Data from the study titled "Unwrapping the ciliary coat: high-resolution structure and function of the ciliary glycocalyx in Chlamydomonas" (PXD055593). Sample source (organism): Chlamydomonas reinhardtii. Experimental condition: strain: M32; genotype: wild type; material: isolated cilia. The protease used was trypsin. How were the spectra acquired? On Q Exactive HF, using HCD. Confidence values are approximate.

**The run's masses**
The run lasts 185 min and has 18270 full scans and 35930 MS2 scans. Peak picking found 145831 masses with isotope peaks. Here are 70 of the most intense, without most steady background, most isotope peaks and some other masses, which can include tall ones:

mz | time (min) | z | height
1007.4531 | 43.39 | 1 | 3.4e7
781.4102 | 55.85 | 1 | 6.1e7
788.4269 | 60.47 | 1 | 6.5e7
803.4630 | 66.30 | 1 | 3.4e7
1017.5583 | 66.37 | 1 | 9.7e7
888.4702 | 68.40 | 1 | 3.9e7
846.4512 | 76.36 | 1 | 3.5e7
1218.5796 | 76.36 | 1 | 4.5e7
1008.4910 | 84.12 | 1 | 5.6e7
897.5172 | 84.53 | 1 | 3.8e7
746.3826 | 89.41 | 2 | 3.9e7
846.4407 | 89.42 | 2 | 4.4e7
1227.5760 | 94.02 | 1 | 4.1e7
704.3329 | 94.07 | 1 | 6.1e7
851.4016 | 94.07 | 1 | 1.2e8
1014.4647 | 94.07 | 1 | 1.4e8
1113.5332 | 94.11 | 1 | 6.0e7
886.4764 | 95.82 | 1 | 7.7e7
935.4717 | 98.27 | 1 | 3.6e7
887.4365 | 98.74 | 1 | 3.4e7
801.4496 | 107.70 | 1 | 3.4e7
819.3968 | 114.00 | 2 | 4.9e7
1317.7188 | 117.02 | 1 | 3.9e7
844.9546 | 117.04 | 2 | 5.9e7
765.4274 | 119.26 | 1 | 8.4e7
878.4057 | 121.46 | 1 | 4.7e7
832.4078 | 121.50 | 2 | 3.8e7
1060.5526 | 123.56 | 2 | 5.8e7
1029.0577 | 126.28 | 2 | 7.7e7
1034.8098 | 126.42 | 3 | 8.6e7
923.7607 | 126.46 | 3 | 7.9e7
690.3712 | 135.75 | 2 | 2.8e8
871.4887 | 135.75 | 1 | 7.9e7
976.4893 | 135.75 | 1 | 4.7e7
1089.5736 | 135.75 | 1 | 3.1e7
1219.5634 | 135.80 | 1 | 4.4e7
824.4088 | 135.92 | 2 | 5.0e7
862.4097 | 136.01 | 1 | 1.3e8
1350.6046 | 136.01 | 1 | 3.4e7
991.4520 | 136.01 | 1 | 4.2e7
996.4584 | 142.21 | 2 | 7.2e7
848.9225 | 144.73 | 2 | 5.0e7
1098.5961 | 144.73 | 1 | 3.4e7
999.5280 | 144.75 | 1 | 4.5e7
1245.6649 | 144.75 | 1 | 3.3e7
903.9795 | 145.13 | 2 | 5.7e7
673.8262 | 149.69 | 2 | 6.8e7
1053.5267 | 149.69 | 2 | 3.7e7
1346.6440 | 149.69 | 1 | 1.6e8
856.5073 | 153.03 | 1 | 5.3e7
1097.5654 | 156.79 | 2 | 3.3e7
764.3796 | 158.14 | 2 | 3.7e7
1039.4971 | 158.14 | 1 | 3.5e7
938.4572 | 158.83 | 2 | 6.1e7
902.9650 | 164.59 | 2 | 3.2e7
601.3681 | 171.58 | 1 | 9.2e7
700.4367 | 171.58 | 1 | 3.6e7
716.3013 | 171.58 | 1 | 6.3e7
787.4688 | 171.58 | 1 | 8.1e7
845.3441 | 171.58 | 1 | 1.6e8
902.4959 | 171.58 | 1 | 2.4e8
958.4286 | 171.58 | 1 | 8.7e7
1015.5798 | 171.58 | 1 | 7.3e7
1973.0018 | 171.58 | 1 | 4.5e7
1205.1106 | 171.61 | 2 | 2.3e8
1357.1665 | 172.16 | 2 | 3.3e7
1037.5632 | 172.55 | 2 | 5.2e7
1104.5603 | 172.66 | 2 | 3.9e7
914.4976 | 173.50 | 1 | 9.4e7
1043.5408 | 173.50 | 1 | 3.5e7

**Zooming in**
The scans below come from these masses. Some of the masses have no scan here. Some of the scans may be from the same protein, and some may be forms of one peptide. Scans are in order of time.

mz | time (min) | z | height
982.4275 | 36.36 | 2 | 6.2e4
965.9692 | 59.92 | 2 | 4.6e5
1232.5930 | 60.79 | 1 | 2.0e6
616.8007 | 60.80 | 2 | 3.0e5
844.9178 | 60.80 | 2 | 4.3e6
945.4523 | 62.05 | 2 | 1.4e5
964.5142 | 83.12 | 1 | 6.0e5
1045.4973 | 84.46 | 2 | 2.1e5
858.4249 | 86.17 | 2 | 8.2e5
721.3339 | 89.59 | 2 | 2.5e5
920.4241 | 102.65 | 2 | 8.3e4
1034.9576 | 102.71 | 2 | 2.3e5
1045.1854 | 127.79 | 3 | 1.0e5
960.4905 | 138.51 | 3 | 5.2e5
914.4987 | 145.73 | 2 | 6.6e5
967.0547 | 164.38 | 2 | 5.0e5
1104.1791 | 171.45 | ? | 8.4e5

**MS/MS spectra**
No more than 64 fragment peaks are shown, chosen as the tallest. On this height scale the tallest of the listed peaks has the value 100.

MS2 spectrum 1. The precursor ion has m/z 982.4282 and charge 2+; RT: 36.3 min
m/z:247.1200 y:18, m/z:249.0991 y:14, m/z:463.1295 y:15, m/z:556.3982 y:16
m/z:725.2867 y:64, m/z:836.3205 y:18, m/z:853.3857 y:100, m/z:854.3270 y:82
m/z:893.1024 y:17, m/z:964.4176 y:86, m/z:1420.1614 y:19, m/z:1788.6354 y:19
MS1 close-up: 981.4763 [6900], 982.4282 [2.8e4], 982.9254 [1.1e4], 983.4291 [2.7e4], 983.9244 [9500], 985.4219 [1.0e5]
Peptide call: unidentified

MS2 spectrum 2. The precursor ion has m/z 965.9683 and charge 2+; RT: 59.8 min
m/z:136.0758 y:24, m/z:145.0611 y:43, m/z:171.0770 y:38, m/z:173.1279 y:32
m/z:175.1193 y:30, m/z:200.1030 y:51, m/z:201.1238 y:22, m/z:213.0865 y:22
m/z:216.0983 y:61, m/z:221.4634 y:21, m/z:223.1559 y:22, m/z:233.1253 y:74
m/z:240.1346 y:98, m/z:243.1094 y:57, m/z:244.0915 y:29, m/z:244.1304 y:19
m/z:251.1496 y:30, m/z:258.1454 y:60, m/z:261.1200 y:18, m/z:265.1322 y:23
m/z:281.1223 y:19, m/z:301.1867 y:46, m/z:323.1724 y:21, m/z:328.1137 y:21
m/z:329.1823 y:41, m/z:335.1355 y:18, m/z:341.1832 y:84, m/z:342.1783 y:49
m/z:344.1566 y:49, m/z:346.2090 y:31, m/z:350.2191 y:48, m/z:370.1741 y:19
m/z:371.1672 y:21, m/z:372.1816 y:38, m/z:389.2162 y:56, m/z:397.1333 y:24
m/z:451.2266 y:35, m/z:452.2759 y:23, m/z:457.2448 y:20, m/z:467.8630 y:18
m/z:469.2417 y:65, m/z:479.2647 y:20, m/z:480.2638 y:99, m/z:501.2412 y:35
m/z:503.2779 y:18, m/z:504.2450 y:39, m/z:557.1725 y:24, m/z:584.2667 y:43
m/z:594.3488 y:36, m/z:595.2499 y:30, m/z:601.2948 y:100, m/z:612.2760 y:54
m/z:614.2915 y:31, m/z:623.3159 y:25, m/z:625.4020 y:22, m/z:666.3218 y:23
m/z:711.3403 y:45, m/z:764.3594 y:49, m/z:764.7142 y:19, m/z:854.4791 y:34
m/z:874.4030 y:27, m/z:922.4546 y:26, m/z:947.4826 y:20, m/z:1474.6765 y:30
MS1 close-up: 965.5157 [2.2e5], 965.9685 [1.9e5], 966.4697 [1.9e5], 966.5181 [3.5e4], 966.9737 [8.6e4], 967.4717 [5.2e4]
Peptide call: ISGAQPGSGANQVYPDKQN, probability 99%
Peaks accounted for:
m/z 136.0758: imm. Y
m/z 173.1279: a2
m/z 201.1238: b2
m/z 216.0983: internal-SGA
m/z 240.1346: b3-H2O
m/z 243.1094: y2-H2O
m/z 244.0915: y2-NH3
m/z 258.1454: b3
m/z 261.1200: y2
m/z 301.1867: a4
m/z 329.1823: b4
m/z 341.1832: internal-PDK
m/z 342.1783: internal-NQV
m/z 344.1566: internal-SGAQ
m/z 370.1741: internal-QPGS
m/z 371.1672: internal-GANQ
m/z 389.2162: y3
m/z 457.2448: b5
m/z 469.2417: internal-PDKQ
m/z 504.2450: y4
m/z 584.2667: y5-NH3
m/z 601.2948: y5
m/z 764.3594: y6

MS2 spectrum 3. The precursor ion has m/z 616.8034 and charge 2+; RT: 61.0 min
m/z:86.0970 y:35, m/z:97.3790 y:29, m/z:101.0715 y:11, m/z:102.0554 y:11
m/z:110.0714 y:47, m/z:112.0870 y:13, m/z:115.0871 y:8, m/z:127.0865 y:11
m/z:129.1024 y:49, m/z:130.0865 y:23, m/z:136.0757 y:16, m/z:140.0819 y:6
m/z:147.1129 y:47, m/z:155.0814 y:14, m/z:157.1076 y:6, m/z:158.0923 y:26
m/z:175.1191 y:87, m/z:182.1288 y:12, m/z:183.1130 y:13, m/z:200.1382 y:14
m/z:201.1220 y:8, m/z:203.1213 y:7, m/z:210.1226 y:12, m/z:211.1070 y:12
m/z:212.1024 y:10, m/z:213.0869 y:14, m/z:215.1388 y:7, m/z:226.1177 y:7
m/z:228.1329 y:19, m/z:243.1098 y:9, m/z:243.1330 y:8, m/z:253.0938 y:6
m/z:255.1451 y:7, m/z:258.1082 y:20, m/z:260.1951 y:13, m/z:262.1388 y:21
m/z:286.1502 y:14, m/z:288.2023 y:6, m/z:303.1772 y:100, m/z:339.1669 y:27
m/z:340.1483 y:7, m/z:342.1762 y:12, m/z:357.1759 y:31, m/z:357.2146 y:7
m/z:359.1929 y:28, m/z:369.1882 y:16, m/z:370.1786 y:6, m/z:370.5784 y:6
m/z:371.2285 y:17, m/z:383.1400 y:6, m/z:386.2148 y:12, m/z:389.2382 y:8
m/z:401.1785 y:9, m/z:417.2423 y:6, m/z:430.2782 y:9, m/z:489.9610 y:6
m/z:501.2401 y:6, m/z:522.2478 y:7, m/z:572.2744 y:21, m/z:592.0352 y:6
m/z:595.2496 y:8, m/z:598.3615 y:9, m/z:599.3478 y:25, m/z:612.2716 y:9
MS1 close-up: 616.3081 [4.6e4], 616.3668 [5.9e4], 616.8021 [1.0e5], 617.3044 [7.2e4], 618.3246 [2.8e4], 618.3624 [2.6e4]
Peptide call: PGSGANQVYPDK, probability 99%
Peaks accounted for:
m/z 101.0715: imm. Q
m/z 127.0865: a2
m/z 129.1024: y1-H2O
m/z 130.0865: y1-NH3
m/z 136.0757: imm. Y
m/z 147.1129: y1
m/z 155.0814: b2
m/z 262.1388: y2
m/z 342.1762: a5
m/z 359.1929: y3
m/z 370.1786: b5
m/z 522.2478: y4
m/z 595.2496: b7-NH3
m/z 612.2716: b7

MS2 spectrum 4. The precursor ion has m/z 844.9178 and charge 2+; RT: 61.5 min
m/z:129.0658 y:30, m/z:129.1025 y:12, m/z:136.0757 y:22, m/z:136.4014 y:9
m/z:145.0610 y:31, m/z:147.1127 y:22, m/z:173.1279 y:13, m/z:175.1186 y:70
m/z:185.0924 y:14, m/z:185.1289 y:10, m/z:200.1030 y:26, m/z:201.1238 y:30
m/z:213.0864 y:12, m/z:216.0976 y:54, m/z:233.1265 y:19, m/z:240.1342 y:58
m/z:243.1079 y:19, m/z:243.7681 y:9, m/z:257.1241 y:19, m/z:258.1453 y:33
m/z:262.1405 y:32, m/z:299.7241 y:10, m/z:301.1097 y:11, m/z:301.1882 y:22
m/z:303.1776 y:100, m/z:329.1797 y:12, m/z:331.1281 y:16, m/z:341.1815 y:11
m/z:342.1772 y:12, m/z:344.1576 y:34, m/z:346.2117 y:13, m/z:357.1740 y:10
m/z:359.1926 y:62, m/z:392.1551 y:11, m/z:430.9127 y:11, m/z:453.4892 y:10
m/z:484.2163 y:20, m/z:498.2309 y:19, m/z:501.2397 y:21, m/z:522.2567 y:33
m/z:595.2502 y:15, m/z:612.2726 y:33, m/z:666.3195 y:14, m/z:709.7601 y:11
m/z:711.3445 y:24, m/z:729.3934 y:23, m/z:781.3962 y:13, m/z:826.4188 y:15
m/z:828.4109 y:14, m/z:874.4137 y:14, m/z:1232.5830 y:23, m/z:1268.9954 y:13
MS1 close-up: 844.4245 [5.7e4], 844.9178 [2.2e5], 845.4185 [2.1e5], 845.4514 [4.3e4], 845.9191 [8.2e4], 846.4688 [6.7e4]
Against scan 2, the neutral mass is about 242.10 Da lighter. Recurring here: scan 2's b2, b3 and b4. Shifted by that mass: scan 2's y3 to 147.1127 (y1 here), y4 to 262.1405 (y2 here), y5 to 359.1926 (y3 here), y6 to 522.2567 (y4 here).
Peptide call: ISGAQPGSGANQVYPDK, probability 99%
Peaks accounted for:
m/z 129.1025: y1-H2O
m/z 136.0757: imm. Y
m/z 147.1127: y1
m/z 173.1279: a2
m/z 201.1238: b2
m/z 216.0976: internal-SGA
m/z 240.1342: b3-H2O
m/z 243.1079: internal-GAN
m/z 257.1241: internal-GAQ
m/z 258.1453: b3
m/z 262.1405: y2
m/z 301.1882: a4
m/z 329.1797: b4
m/z 341.1815: y3-H2O
m/z 342.1772: internal-NQV
m/z 344.1576: internal-SGAQ
m/z 359.1926: y3
m/z 484.2163: internal-PGSGAN
m/z 522.2567: y4
m/z 1232.5830: y12

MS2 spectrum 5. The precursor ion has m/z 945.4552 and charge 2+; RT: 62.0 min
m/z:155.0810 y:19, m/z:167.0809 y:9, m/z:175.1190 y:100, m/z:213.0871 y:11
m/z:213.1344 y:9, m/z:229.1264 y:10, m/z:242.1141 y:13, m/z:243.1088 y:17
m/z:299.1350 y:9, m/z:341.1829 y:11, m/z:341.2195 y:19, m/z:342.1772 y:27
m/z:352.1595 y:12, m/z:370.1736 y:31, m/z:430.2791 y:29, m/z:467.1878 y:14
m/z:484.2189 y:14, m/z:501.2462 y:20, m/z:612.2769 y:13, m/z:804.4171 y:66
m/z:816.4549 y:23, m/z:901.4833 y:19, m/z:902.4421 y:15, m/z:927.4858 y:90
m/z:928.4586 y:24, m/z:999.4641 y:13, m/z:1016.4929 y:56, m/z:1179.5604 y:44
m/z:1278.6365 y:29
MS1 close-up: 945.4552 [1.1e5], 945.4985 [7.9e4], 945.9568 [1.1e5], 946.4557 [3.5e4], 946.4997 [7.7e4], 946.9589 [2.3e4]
Compared with scan 3, this peptide measures about 657.30 Da heavier. The peaks in common include that scan's b2, b5 and b7. Moved by the same mass: scan 3's y1 to 804.4171 (y6 here), y3 to 1016.4929 (y8 here), y4 to 1179.5604 (y9 here).
Peptide call: PGSGANQVYPDKQNMQR, probability 99%
Peaks accounted for:
m/z 155.0810: b2
m/z 175.1190: y1
m/z 213.0871: internal-PD
m/z 242.1141: b3
m/z 243.1088: internal-NQ
m/z 299.1350: b4
m/z 341.1829: internal-PDK
m/z 342.1772: a5
m/z 352.1595: b5-H2O
m/z 370.1736: b5
m/z 467.1878: b6-NH3
m/z 484.2189: b6
m/z 612.2769: b7
m/z 804.4171: y6
m/z 999.4641: y8-NH3
m/z 1016.4929: y8
m/z 1179.5604: y9
m/z 1278.6365: y10

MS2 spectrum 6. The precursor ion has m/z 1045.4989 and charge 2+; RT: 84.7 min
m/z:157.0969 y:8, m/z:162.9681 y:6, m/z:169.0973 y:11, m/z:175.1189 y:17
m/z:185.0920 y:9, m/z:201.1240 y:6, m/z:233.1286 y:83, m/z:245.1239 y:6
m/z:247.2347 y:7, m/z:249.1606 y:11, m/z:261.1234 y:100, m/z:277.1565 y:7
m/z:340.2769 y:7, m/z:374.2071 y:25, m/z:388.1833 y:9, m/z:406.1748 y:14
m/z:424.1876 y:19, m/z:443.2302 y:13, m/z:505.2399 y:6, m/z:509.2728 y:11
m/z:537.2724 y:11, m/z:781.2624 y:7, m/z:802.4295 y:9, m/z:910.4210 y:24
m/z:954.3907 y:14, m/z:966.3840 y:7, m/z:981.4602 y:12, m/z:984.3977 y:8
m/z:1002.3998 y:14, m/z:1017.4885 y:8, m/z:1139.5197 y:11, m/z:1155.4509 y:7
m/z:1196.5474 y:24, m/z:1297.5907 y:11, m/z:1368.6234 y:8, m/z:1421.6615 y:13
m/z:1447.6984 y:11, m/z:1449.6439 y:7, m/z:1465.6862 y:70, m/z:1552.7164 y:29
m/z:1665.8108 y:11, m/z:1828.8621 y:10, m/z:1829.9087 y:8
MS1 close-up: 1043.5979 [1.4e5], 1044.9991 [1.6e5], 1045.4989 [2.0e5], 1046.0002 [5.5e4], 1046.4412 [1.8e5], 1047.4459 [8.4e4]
Peptide call: YPYLSPATGGTAGGGTSTSTSR selected as M+1, probability 99%
Peaks accounted for:
m/z 157.0969: internal-SP-CO
m/z 169.0973: internal-PA
m/z 175.1189: y1
m/z 185.0920: internal-SP
m/z 201.1240: internal-LS
m/z 233.1286: a2
m/z 245.1239: y2-NH3
m/z 249.1606: internal-YL-CO
m/z 261.1234: b2
m/z 277.1565: internal-YL
m/z 374.2071: internal-PYL
m/z 406.1748: b3-H2O
m/z 424.1876: b3
m/z 509.2728: a4
m/z 537.2724: b4
m/z 910.4210: y10
m/z 981.4602: y11
m/z 1139.5197: y13
m/z 1196.5474: y14
m/z 1297.5907: y15
m/z 1368.6234: y16
m/z 1465.6862: y17
m/z 1552.7164: y18
m/z 1665.8108: y19
m/z 1828.8621: y20

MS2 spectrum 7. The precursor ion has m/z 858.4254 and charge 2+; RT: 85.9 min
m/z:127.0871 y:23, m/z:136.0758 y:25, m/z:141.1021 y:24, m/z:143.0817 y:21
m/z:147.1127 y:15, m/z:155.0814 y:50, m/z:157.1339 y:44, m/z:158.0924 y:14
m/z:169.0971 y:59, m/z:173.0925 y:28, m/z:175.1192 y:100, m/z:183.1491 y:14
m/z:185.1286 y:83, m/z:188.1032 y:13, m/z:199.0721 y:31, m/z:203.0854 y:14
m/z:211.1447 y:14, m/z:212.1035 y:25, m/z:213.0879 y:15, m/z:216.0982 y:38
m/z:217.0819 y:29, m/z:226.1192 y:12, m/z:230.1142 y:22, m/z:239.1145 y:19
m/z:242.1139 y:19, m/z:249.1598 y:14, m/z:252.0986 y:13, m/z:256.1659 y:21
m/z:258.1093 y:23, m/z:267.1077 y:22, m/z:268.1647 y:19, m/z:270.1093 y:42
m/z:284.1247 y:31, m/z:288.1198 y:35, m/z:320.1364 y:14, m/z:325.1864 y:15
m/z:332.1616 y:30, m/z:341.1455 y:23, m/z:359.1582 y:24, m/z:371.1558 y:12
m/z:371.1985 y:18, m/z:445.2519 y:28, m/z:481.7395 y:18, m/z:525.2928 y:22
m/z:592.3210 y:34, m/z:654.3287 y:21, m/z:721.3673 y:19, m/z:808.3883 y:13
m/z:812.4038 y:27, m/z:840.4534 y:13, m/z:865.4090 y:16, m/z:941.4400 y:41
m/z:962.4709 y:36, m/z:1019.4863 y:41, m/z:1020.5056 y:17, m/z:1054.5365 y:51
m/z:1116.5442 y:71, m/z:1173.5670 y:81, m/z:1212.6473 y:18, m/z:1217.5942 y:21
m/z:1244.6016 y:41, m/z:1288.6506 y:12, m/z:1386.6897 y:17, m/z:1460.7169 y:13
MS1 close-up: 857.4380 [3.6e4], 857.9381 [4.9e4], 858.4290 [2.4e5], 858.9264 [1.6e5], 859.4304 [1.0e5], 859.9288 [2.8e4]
Peptide call: LAADTAGPGPGSEFGGGVR, probability 99%
Peaks accounted for:
m/z 157.1339: a2
m/z 158.0924: y1-NH3
m/z 175.1192: y1
m/z 185.1286: b2
m/z 212.1035: internal-GPG
m/z 226.1192: internal-AGP
m/z 230.1142: internal-TAG
m/z 242.1139: internal-PGS
m/z 256.1659: b3
m/z 258.1093: internal-AAD
m/z 270.1093: internal-ADT-H2O
m/z 288.1198: internal-ADT
m/z 359.1582: internal-AADT
m/z 371.1558: internal-PGSE
m/z 445.2519: y5
m/z 481.7395: y10++
m/z 592.3210: y6
m/z 721.3673: y7
m/z 808.3883: y8
m/z 865.4090: y9
m/z 962.4709: y10
m/z 1019.4863: y11
m/z 1116.5442: y12
m/z 1173.5670: y13
m/z 1244.6016: y14
Probably mixed in: NTDPAYLESAEAAAHR, charge 2, m/z 858.41; its peaks: b2 216.0982, y5 525.2928, y6 654.3287, y8 812.4038, y9 941.4400, y11 1217.5942

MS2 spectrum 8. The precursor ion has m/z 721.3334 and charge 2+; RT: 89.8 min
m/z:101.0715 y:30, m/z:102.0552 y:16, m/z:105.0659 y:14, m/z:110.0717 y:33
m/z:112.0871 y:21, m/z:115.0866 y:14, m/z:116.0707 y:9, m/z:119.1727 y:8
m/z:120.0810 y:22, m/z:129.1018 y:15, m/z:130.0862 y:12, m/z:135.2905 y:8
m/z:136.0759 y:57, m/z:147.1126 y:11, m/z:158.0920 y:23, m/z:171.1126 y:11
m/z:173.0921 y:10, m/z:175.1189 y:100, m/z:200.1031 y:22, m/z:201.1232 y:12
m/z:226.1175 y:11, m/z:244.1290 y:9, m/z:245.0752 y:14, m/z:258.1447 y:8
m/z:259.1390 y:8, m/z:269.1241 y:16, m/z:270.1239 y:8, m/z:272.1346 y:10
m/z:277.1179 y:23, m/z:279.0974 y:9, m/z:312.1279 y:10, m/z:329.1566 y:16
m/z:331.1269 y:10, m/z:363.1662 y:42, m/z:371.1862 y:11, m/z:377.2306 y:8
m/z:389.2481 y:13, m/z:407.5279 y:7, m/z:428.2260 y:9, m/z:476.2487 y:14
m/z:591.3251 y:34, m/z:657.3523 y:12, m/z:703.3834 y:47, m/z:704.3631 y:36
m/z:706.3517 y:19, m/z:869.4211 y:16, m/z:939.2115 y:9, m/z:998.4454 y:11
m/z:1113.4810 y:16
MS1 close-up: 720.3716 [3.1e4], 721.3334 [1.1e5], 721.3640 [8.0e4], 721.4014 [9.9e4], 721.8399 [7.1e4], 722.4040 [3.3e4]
Peptide call: ISQDEYDAMITR, probability 99%
Peaks accounted for:
m/z 101.0715: imm. Q
m/z 102.0552: imm. E
m/z 112.0871: imm. R-NH3
m/z 136.0759: imm. Y
m/z 158.0920: y1-NH3
m/z 175.1189: y1
m/z 201.1232: b2
m/z 259.1390: y2-NH3
m/z 389.2481: y3
m/z 591.3251: y5
m/z 706.3517: y6
m/z 869.4211: y7
m/z 998.4454: y8
m/z 1113.4810: y9

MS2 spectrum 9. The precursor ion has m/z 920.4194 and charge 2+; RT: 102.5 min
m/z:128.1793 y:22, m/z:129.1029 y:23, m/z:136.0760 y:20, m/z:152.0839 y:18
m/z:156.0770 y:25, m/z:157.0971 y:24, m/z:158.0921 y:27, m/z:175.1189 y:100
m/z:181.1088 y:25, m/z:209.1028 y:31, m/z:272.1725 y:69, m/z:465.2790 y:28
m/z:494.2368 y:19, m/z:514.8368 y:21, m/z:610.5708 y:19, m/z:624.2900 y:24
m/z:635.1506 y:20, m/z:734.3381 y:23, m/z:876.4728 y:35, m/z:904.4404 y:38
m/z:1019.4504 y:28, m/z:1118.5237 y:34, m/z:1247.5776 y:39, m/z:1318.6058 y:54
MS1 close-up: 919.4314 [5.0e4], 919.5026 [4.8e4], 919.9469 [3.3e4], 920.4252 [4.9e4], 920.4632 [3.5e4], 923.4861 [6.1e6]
Peptide call: SPEAHAEVDEMAQAQAR, probability 90%
Peaks accounted for:
m/z 157.0971: a2
m/z 158.0921: y1-NH3
m/z 175.1189: y1
m/z 181.1088: internal-AH-CO
m/z 209.1028: internal-AH
m/z 624.2900: y11++
m/z 904.4404: y8
m/z 1019.4504: y9
m/z 1118.5237: y10
m/z 1247.5776: y11
m/z 1318.6058: y12

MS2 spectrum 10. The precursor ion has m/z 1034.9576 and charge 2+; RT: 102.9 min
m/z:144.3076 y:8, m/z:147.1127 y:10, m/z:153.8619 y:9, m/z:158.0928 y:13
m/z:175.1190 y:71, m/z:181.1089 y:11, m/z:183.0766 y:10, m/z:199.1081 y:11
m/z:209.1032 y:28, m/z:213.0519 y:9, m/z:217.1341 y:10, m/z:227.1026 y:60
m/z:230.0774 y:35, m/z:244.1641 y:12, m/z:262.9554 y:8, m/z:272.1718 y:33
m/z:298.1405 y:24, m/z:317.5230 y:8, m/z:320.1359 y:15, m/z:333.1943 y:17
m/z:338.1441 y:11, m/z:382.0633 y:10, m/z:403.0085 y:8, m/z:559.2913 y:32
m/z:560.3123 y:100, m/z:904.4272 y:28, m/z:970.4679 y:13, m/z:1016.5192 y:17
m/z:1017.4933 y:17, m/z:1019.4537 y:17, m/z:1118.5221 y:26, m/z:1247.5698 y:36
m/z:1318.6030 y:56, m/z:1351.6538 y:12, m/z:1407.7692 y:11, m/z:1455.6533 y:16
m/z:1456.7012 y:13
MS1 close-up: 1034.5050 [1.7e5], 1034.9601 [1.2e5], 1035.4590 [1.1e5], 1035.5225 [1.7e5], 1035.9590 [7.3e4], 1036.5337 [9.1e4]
Against scan 9, this peptide measures about 229.08 Da heavier. Recurring here: that scan's y1, y8, y9, y10, y11 and y12.
Peptide call: NDSPEAHAEVDEMAQAQAR, probability 90%
Peaks accounted for:
m/z 158.0928: y1-NH3
m/z 175.1190: y1
m/z 213.0519: b2-NH3
m/z 230.0774: b2
m/z 298.1405: internal-PEA
m/z 320.1359: internal-EAH-H2O
m/z 338.1441: internal-EAH
m/z 904.4272: y8
m/z 1019.4537: y9
m/z 1118.5221: y10
m/z 1247.5698: y11
m/z 1318.6030: y12
m/z 1455.6533: y13

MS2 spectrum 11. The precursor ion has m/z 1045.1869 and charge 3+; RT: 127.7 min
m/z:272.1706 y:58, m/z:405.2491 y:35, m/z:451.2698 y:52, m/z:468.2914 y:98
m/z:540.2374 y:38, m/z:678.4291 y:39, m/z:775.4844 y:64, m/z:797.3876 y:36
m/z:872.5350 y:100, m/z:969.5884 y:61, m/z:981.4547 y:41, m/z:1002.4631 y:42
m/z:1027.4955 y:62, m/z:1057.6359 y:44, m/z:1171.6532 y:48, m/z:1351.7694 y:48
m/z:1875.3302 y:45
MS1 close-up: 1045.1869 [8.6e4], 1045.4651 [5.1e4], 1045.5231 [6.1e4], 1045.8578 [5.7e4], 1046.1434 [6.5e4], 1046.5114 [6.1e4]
Peptide call: TTHERPVGGGTYNSGNFWDSPPPPLPPVR selected as M+1, probability 55%
Peaks accounted for:
m/z 405.2491: internal-PPPL
m/z 451.2698: y4-NH3
m/z 468.2914: y4
m/z 678.4291: y6
m/z 775.4844: y7
m/z 872.5350: y8
m/z 969.5884: y9
m/z 981.4547: b18++
m/z 1171.6532: y11

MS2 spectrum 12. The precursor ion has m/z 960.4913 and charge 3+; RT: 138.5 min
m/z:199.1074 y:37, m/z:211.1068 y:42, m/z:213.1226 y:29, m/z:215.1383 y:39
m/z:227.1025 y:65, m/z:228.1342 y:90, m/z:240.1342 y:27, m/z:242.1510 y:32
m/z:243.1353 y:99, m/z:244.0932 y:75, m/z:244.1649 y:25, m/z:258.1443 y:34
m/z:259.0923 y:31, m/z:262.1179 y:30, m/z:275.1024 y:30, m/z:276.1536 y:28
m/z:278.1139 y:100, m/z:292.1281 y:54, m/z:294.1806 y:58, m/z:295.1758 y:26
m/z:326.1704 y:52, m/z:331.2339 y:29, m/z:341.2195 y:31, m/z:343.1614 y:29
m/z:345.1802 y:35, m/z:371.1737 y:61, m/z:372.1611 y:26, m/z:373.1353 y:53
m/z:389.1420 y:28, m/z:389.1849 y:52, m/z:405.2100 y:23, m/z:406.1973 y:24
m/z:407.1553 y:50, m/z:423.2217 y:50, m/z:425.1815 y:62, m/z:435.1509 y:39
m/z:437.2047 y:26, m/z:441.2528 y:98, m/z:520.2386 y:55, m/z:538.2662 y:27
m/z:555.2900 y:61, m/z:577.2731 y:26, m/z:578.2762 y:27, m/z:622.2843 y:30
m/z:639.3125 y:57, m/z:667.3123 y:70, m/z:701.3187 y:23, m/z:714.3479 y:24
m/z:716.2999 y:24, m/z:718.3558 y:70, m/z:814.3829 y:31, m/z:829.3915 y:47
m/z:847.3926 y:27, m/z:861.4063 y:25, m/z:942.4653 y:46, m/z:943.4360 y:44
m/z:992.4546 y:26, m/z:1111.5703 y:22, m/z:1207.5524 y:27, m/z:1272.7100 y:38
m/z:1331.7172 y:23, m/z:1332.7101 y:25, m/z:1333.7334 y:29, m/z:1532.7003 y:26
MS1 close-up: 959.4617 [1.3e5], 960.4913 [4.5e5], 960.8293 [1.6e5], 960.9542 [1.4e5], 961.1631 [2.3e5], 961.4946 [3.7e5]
Peptide call: no reliable match

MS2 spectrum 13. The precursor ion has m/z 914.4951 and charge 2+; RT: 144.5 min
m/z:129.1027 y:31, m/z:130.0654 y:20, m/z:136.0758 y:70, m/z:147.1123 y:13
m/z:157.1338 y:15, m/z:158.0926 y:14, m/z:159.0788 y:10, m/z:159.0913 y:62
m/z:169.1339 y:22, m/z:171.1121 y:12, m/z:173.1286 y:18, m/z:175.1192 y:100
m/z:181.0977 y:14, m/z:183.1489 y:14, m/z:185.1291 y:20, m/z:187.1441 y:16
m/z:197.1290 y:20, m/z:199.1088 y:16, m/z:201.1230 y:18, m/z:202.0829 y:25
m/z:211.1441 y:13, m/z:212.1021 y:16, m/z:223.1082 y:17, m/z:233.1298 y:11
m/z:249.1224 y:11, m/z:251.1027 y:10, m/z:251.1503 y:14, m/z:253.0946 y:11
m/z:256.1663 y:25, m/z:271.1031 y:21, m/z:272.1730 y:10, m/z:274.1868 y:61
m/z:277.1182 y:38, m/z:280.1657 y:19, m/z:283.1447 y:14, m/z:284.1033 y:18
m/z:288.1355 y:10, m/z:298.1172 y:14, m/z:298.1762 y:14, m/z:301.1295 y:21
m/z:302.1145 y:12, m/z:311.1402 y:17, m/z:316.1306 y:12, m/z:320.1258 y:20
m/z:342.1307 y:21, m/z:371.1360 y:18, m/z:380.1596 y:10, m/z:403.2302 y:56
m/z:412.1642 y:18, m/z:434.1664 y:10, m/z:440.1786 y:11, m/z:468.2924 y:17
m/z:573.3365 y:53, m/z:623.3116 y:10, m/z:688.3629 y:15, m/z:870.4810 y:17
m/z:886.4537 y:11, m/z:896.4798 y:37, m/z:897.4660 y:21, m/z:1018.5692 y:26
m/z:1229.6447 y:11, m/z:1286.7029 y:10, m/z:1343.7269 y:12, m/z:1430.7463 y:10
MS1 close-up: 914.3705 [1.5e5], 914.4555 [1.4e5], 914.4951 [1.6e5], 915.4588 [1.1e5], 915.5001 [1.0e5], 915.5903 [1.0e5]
Peptide call: ALAAASGGPNPVLSAFASAR, probability 90%
Peaks accounted for:
m/z 157.1338: a2
m/z 158.0926: y1-NH3
m/z 175.1192: y1
m/z 185.1291: b2
m/z 256.1663: b3
m/z 1018.5692: y10
m/z 1286.7029: y13
m/z 1343.7269: y14
m/z 1430.7463: y15

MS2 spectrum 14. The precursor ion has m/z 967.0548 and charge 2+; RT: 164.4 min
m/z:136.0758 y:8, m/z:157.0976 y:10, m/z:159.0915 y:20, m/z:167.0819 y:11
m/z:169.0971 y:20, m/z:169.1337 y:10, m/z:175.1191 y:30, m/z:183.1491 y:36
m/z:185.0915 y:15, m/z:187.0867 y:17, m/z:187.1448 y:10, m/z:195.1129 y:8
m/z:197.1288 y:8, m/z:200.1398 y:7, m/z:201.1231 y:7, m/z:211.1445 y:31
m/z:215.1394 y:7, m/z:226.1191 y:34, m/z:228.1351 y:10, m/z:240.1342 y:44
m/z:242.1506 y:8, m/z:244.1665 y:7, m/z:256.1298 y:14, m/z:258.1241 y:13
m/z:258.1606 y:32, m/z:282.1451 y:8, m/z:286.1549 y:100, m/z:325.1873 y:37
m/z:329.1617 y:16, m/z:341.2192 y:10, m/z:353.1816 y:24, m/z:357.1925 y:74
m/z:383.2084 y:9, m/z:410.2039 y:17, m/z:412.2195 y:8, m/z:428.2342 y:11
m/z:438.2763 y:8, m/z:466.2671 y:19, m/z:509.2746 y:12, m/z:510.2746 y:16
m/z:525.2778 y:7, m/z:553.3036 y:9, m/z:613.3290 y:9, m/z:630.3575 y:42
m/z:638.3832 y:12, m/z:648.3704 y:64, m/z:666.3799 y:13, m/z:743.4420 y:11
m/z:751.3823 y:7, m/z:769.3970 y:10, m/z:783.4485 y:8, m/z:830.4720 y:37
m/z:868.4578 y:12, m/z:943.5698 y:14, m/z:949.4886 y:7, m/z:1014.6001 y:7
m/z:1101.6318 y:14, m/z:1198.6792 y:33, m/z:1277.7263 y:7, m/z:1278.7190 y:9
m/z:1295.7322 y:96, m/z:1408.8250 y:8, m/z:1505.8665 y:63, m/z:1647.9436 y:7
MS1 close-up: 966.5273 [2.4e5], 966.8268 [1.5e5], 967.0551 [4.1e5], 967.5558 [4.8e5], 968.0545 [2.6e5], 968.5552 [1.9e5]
Peptide call: VWAAPLPPSAISLPSSALR, probability 99%
Peaks accounted for:
m/z 157.0976: internal-PS-CO
m/z 159.0915: imm. W
m/z 167.0819: internal-PS-H2O
m/z 169.0971: internal-AP
m/z 175.1191: y1
m/z 183.1491: internal-PL-CO
m/z 185.0915: internal-PS
m/z 195.1129: internal-PP
m/z 201.1231: internal-IS
m/z 211.1445: internal-PL
m/z 240.1342: internal-AAP
m/z 256.1298: internal-PSA
m/z 258.1241: internal-WA
m/z 258.1606: a2
m/z 282.1451: internal-PPS
m/z 286.1549: b2
m/z 329.1617: internal-WAA
m/z 353.1816: internal-PPSA
m/z 357.1925: b3
m/z 428.2342: b4
m/z 466.2671: internal-PPSAI
m/z 525.2778: b5
m/z 613.3290: y6-NH3
m/z 630.3575: y6
m/z 648.3704: y13++
m/z 743.4420: y7
m/z 830.4720: y8
m/z 1014.6001: y10
m/z 1101.6318: y11
m/z 1198.6792: y12
m/z 1277.7263: y13-H2O
m/z 1278.7190: y13-H2O M+1
m/z 1295.7322: y13
m/z 1408.8250: y14
m/z 1505.8665: y15
m/z 1647.9436: y17

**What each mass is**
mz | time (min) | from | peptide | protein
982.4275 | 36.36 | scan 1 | not assigned | -
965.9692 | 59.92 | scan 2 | ISGAQPGSGANQVYPDKQN | Uncharacterized protein (A0A2K3DMU7)
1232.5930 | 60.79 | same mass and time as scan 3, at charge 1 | PGSGANQVYPDK | Uncharacterized protein (A0A2K3DMU7)
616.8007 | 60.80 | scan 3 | PGSGANQVYPDK | Uncharacterized protein (A0A2K3DMU7)
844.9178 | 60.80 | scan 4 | ISGAQPGSGANQVYPDK | Uncharacterized protein (A0A2K3DMU7)
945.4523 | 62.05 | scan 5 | PGSGANQVYPDKQNMQR | Uncharacterized protein (A0A2K3DMU7)
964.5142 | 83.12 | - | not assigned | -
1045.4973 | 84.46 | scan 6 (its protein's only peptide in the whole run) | YPYLSPATGGTAGGGTSTSTSR selected as M+1 | EF-hand domain-containing protein (A0A2K3DSF6) (rests on one peptide)
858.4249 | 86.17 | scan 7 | LAADTAGPGPGSEFGGGVR | Flagellar associated protein (A0A2K3DQN7)
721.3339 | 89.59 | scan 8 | ISQDEYDAMITR | Uncharacterized protein (A0A2K3DB52)
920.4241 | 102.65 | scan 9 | SPEAHAEVDEMAQAQAR | Uncharacterized protein (A0A2K3DB52)
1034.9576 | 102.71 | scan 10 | NDSPEAHAEVDEMAQAQAR | Uncharacterized protein (A0A2K3DB52)
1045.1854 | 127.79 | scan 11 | TTHERPVGGGTYNSGNFWDSPPPPLPPVR selected as M+1 (uncertain) | Flagellar associated protein (A0A2K3DQN7), if the peptide is right
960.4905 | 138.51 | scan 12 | not assigned | -
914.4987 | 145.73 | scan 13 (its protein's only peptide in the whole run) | ALAAASGGPNPVLSAFASAR | Importin subunit alpha (A0A2K3DUH7) (rests on one peptide)
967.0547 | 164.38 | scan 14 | VWAAPLPPSAISLPSSALR | Flagellar associated protein (A0A2K3DQN7)
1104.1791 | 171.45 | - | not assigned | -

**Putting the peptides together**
- Scans 2, 3, 4 and 5: 4 peptides of Uncharacterized protein (CHLRE_06g263200v5, A0A2K3DMU7). These scans cover residues 172-193 of its 193 residues.
- Scans 7 and 14: 2 peptides of Flagellar associated protein (CHLRE_06g297200v5, A0A2K3DQN7). These scans cover residues 298-316 and 330-348 of its 446 residues. Scan 11 may belong here too.
- Scans 8, 9 and 10: 3 peptides of Uncharacterized protein (CHLRE_10g450450v5, A0A2K3DB52). These scans cover residues 289-307 and 436-447 of its 524 residues.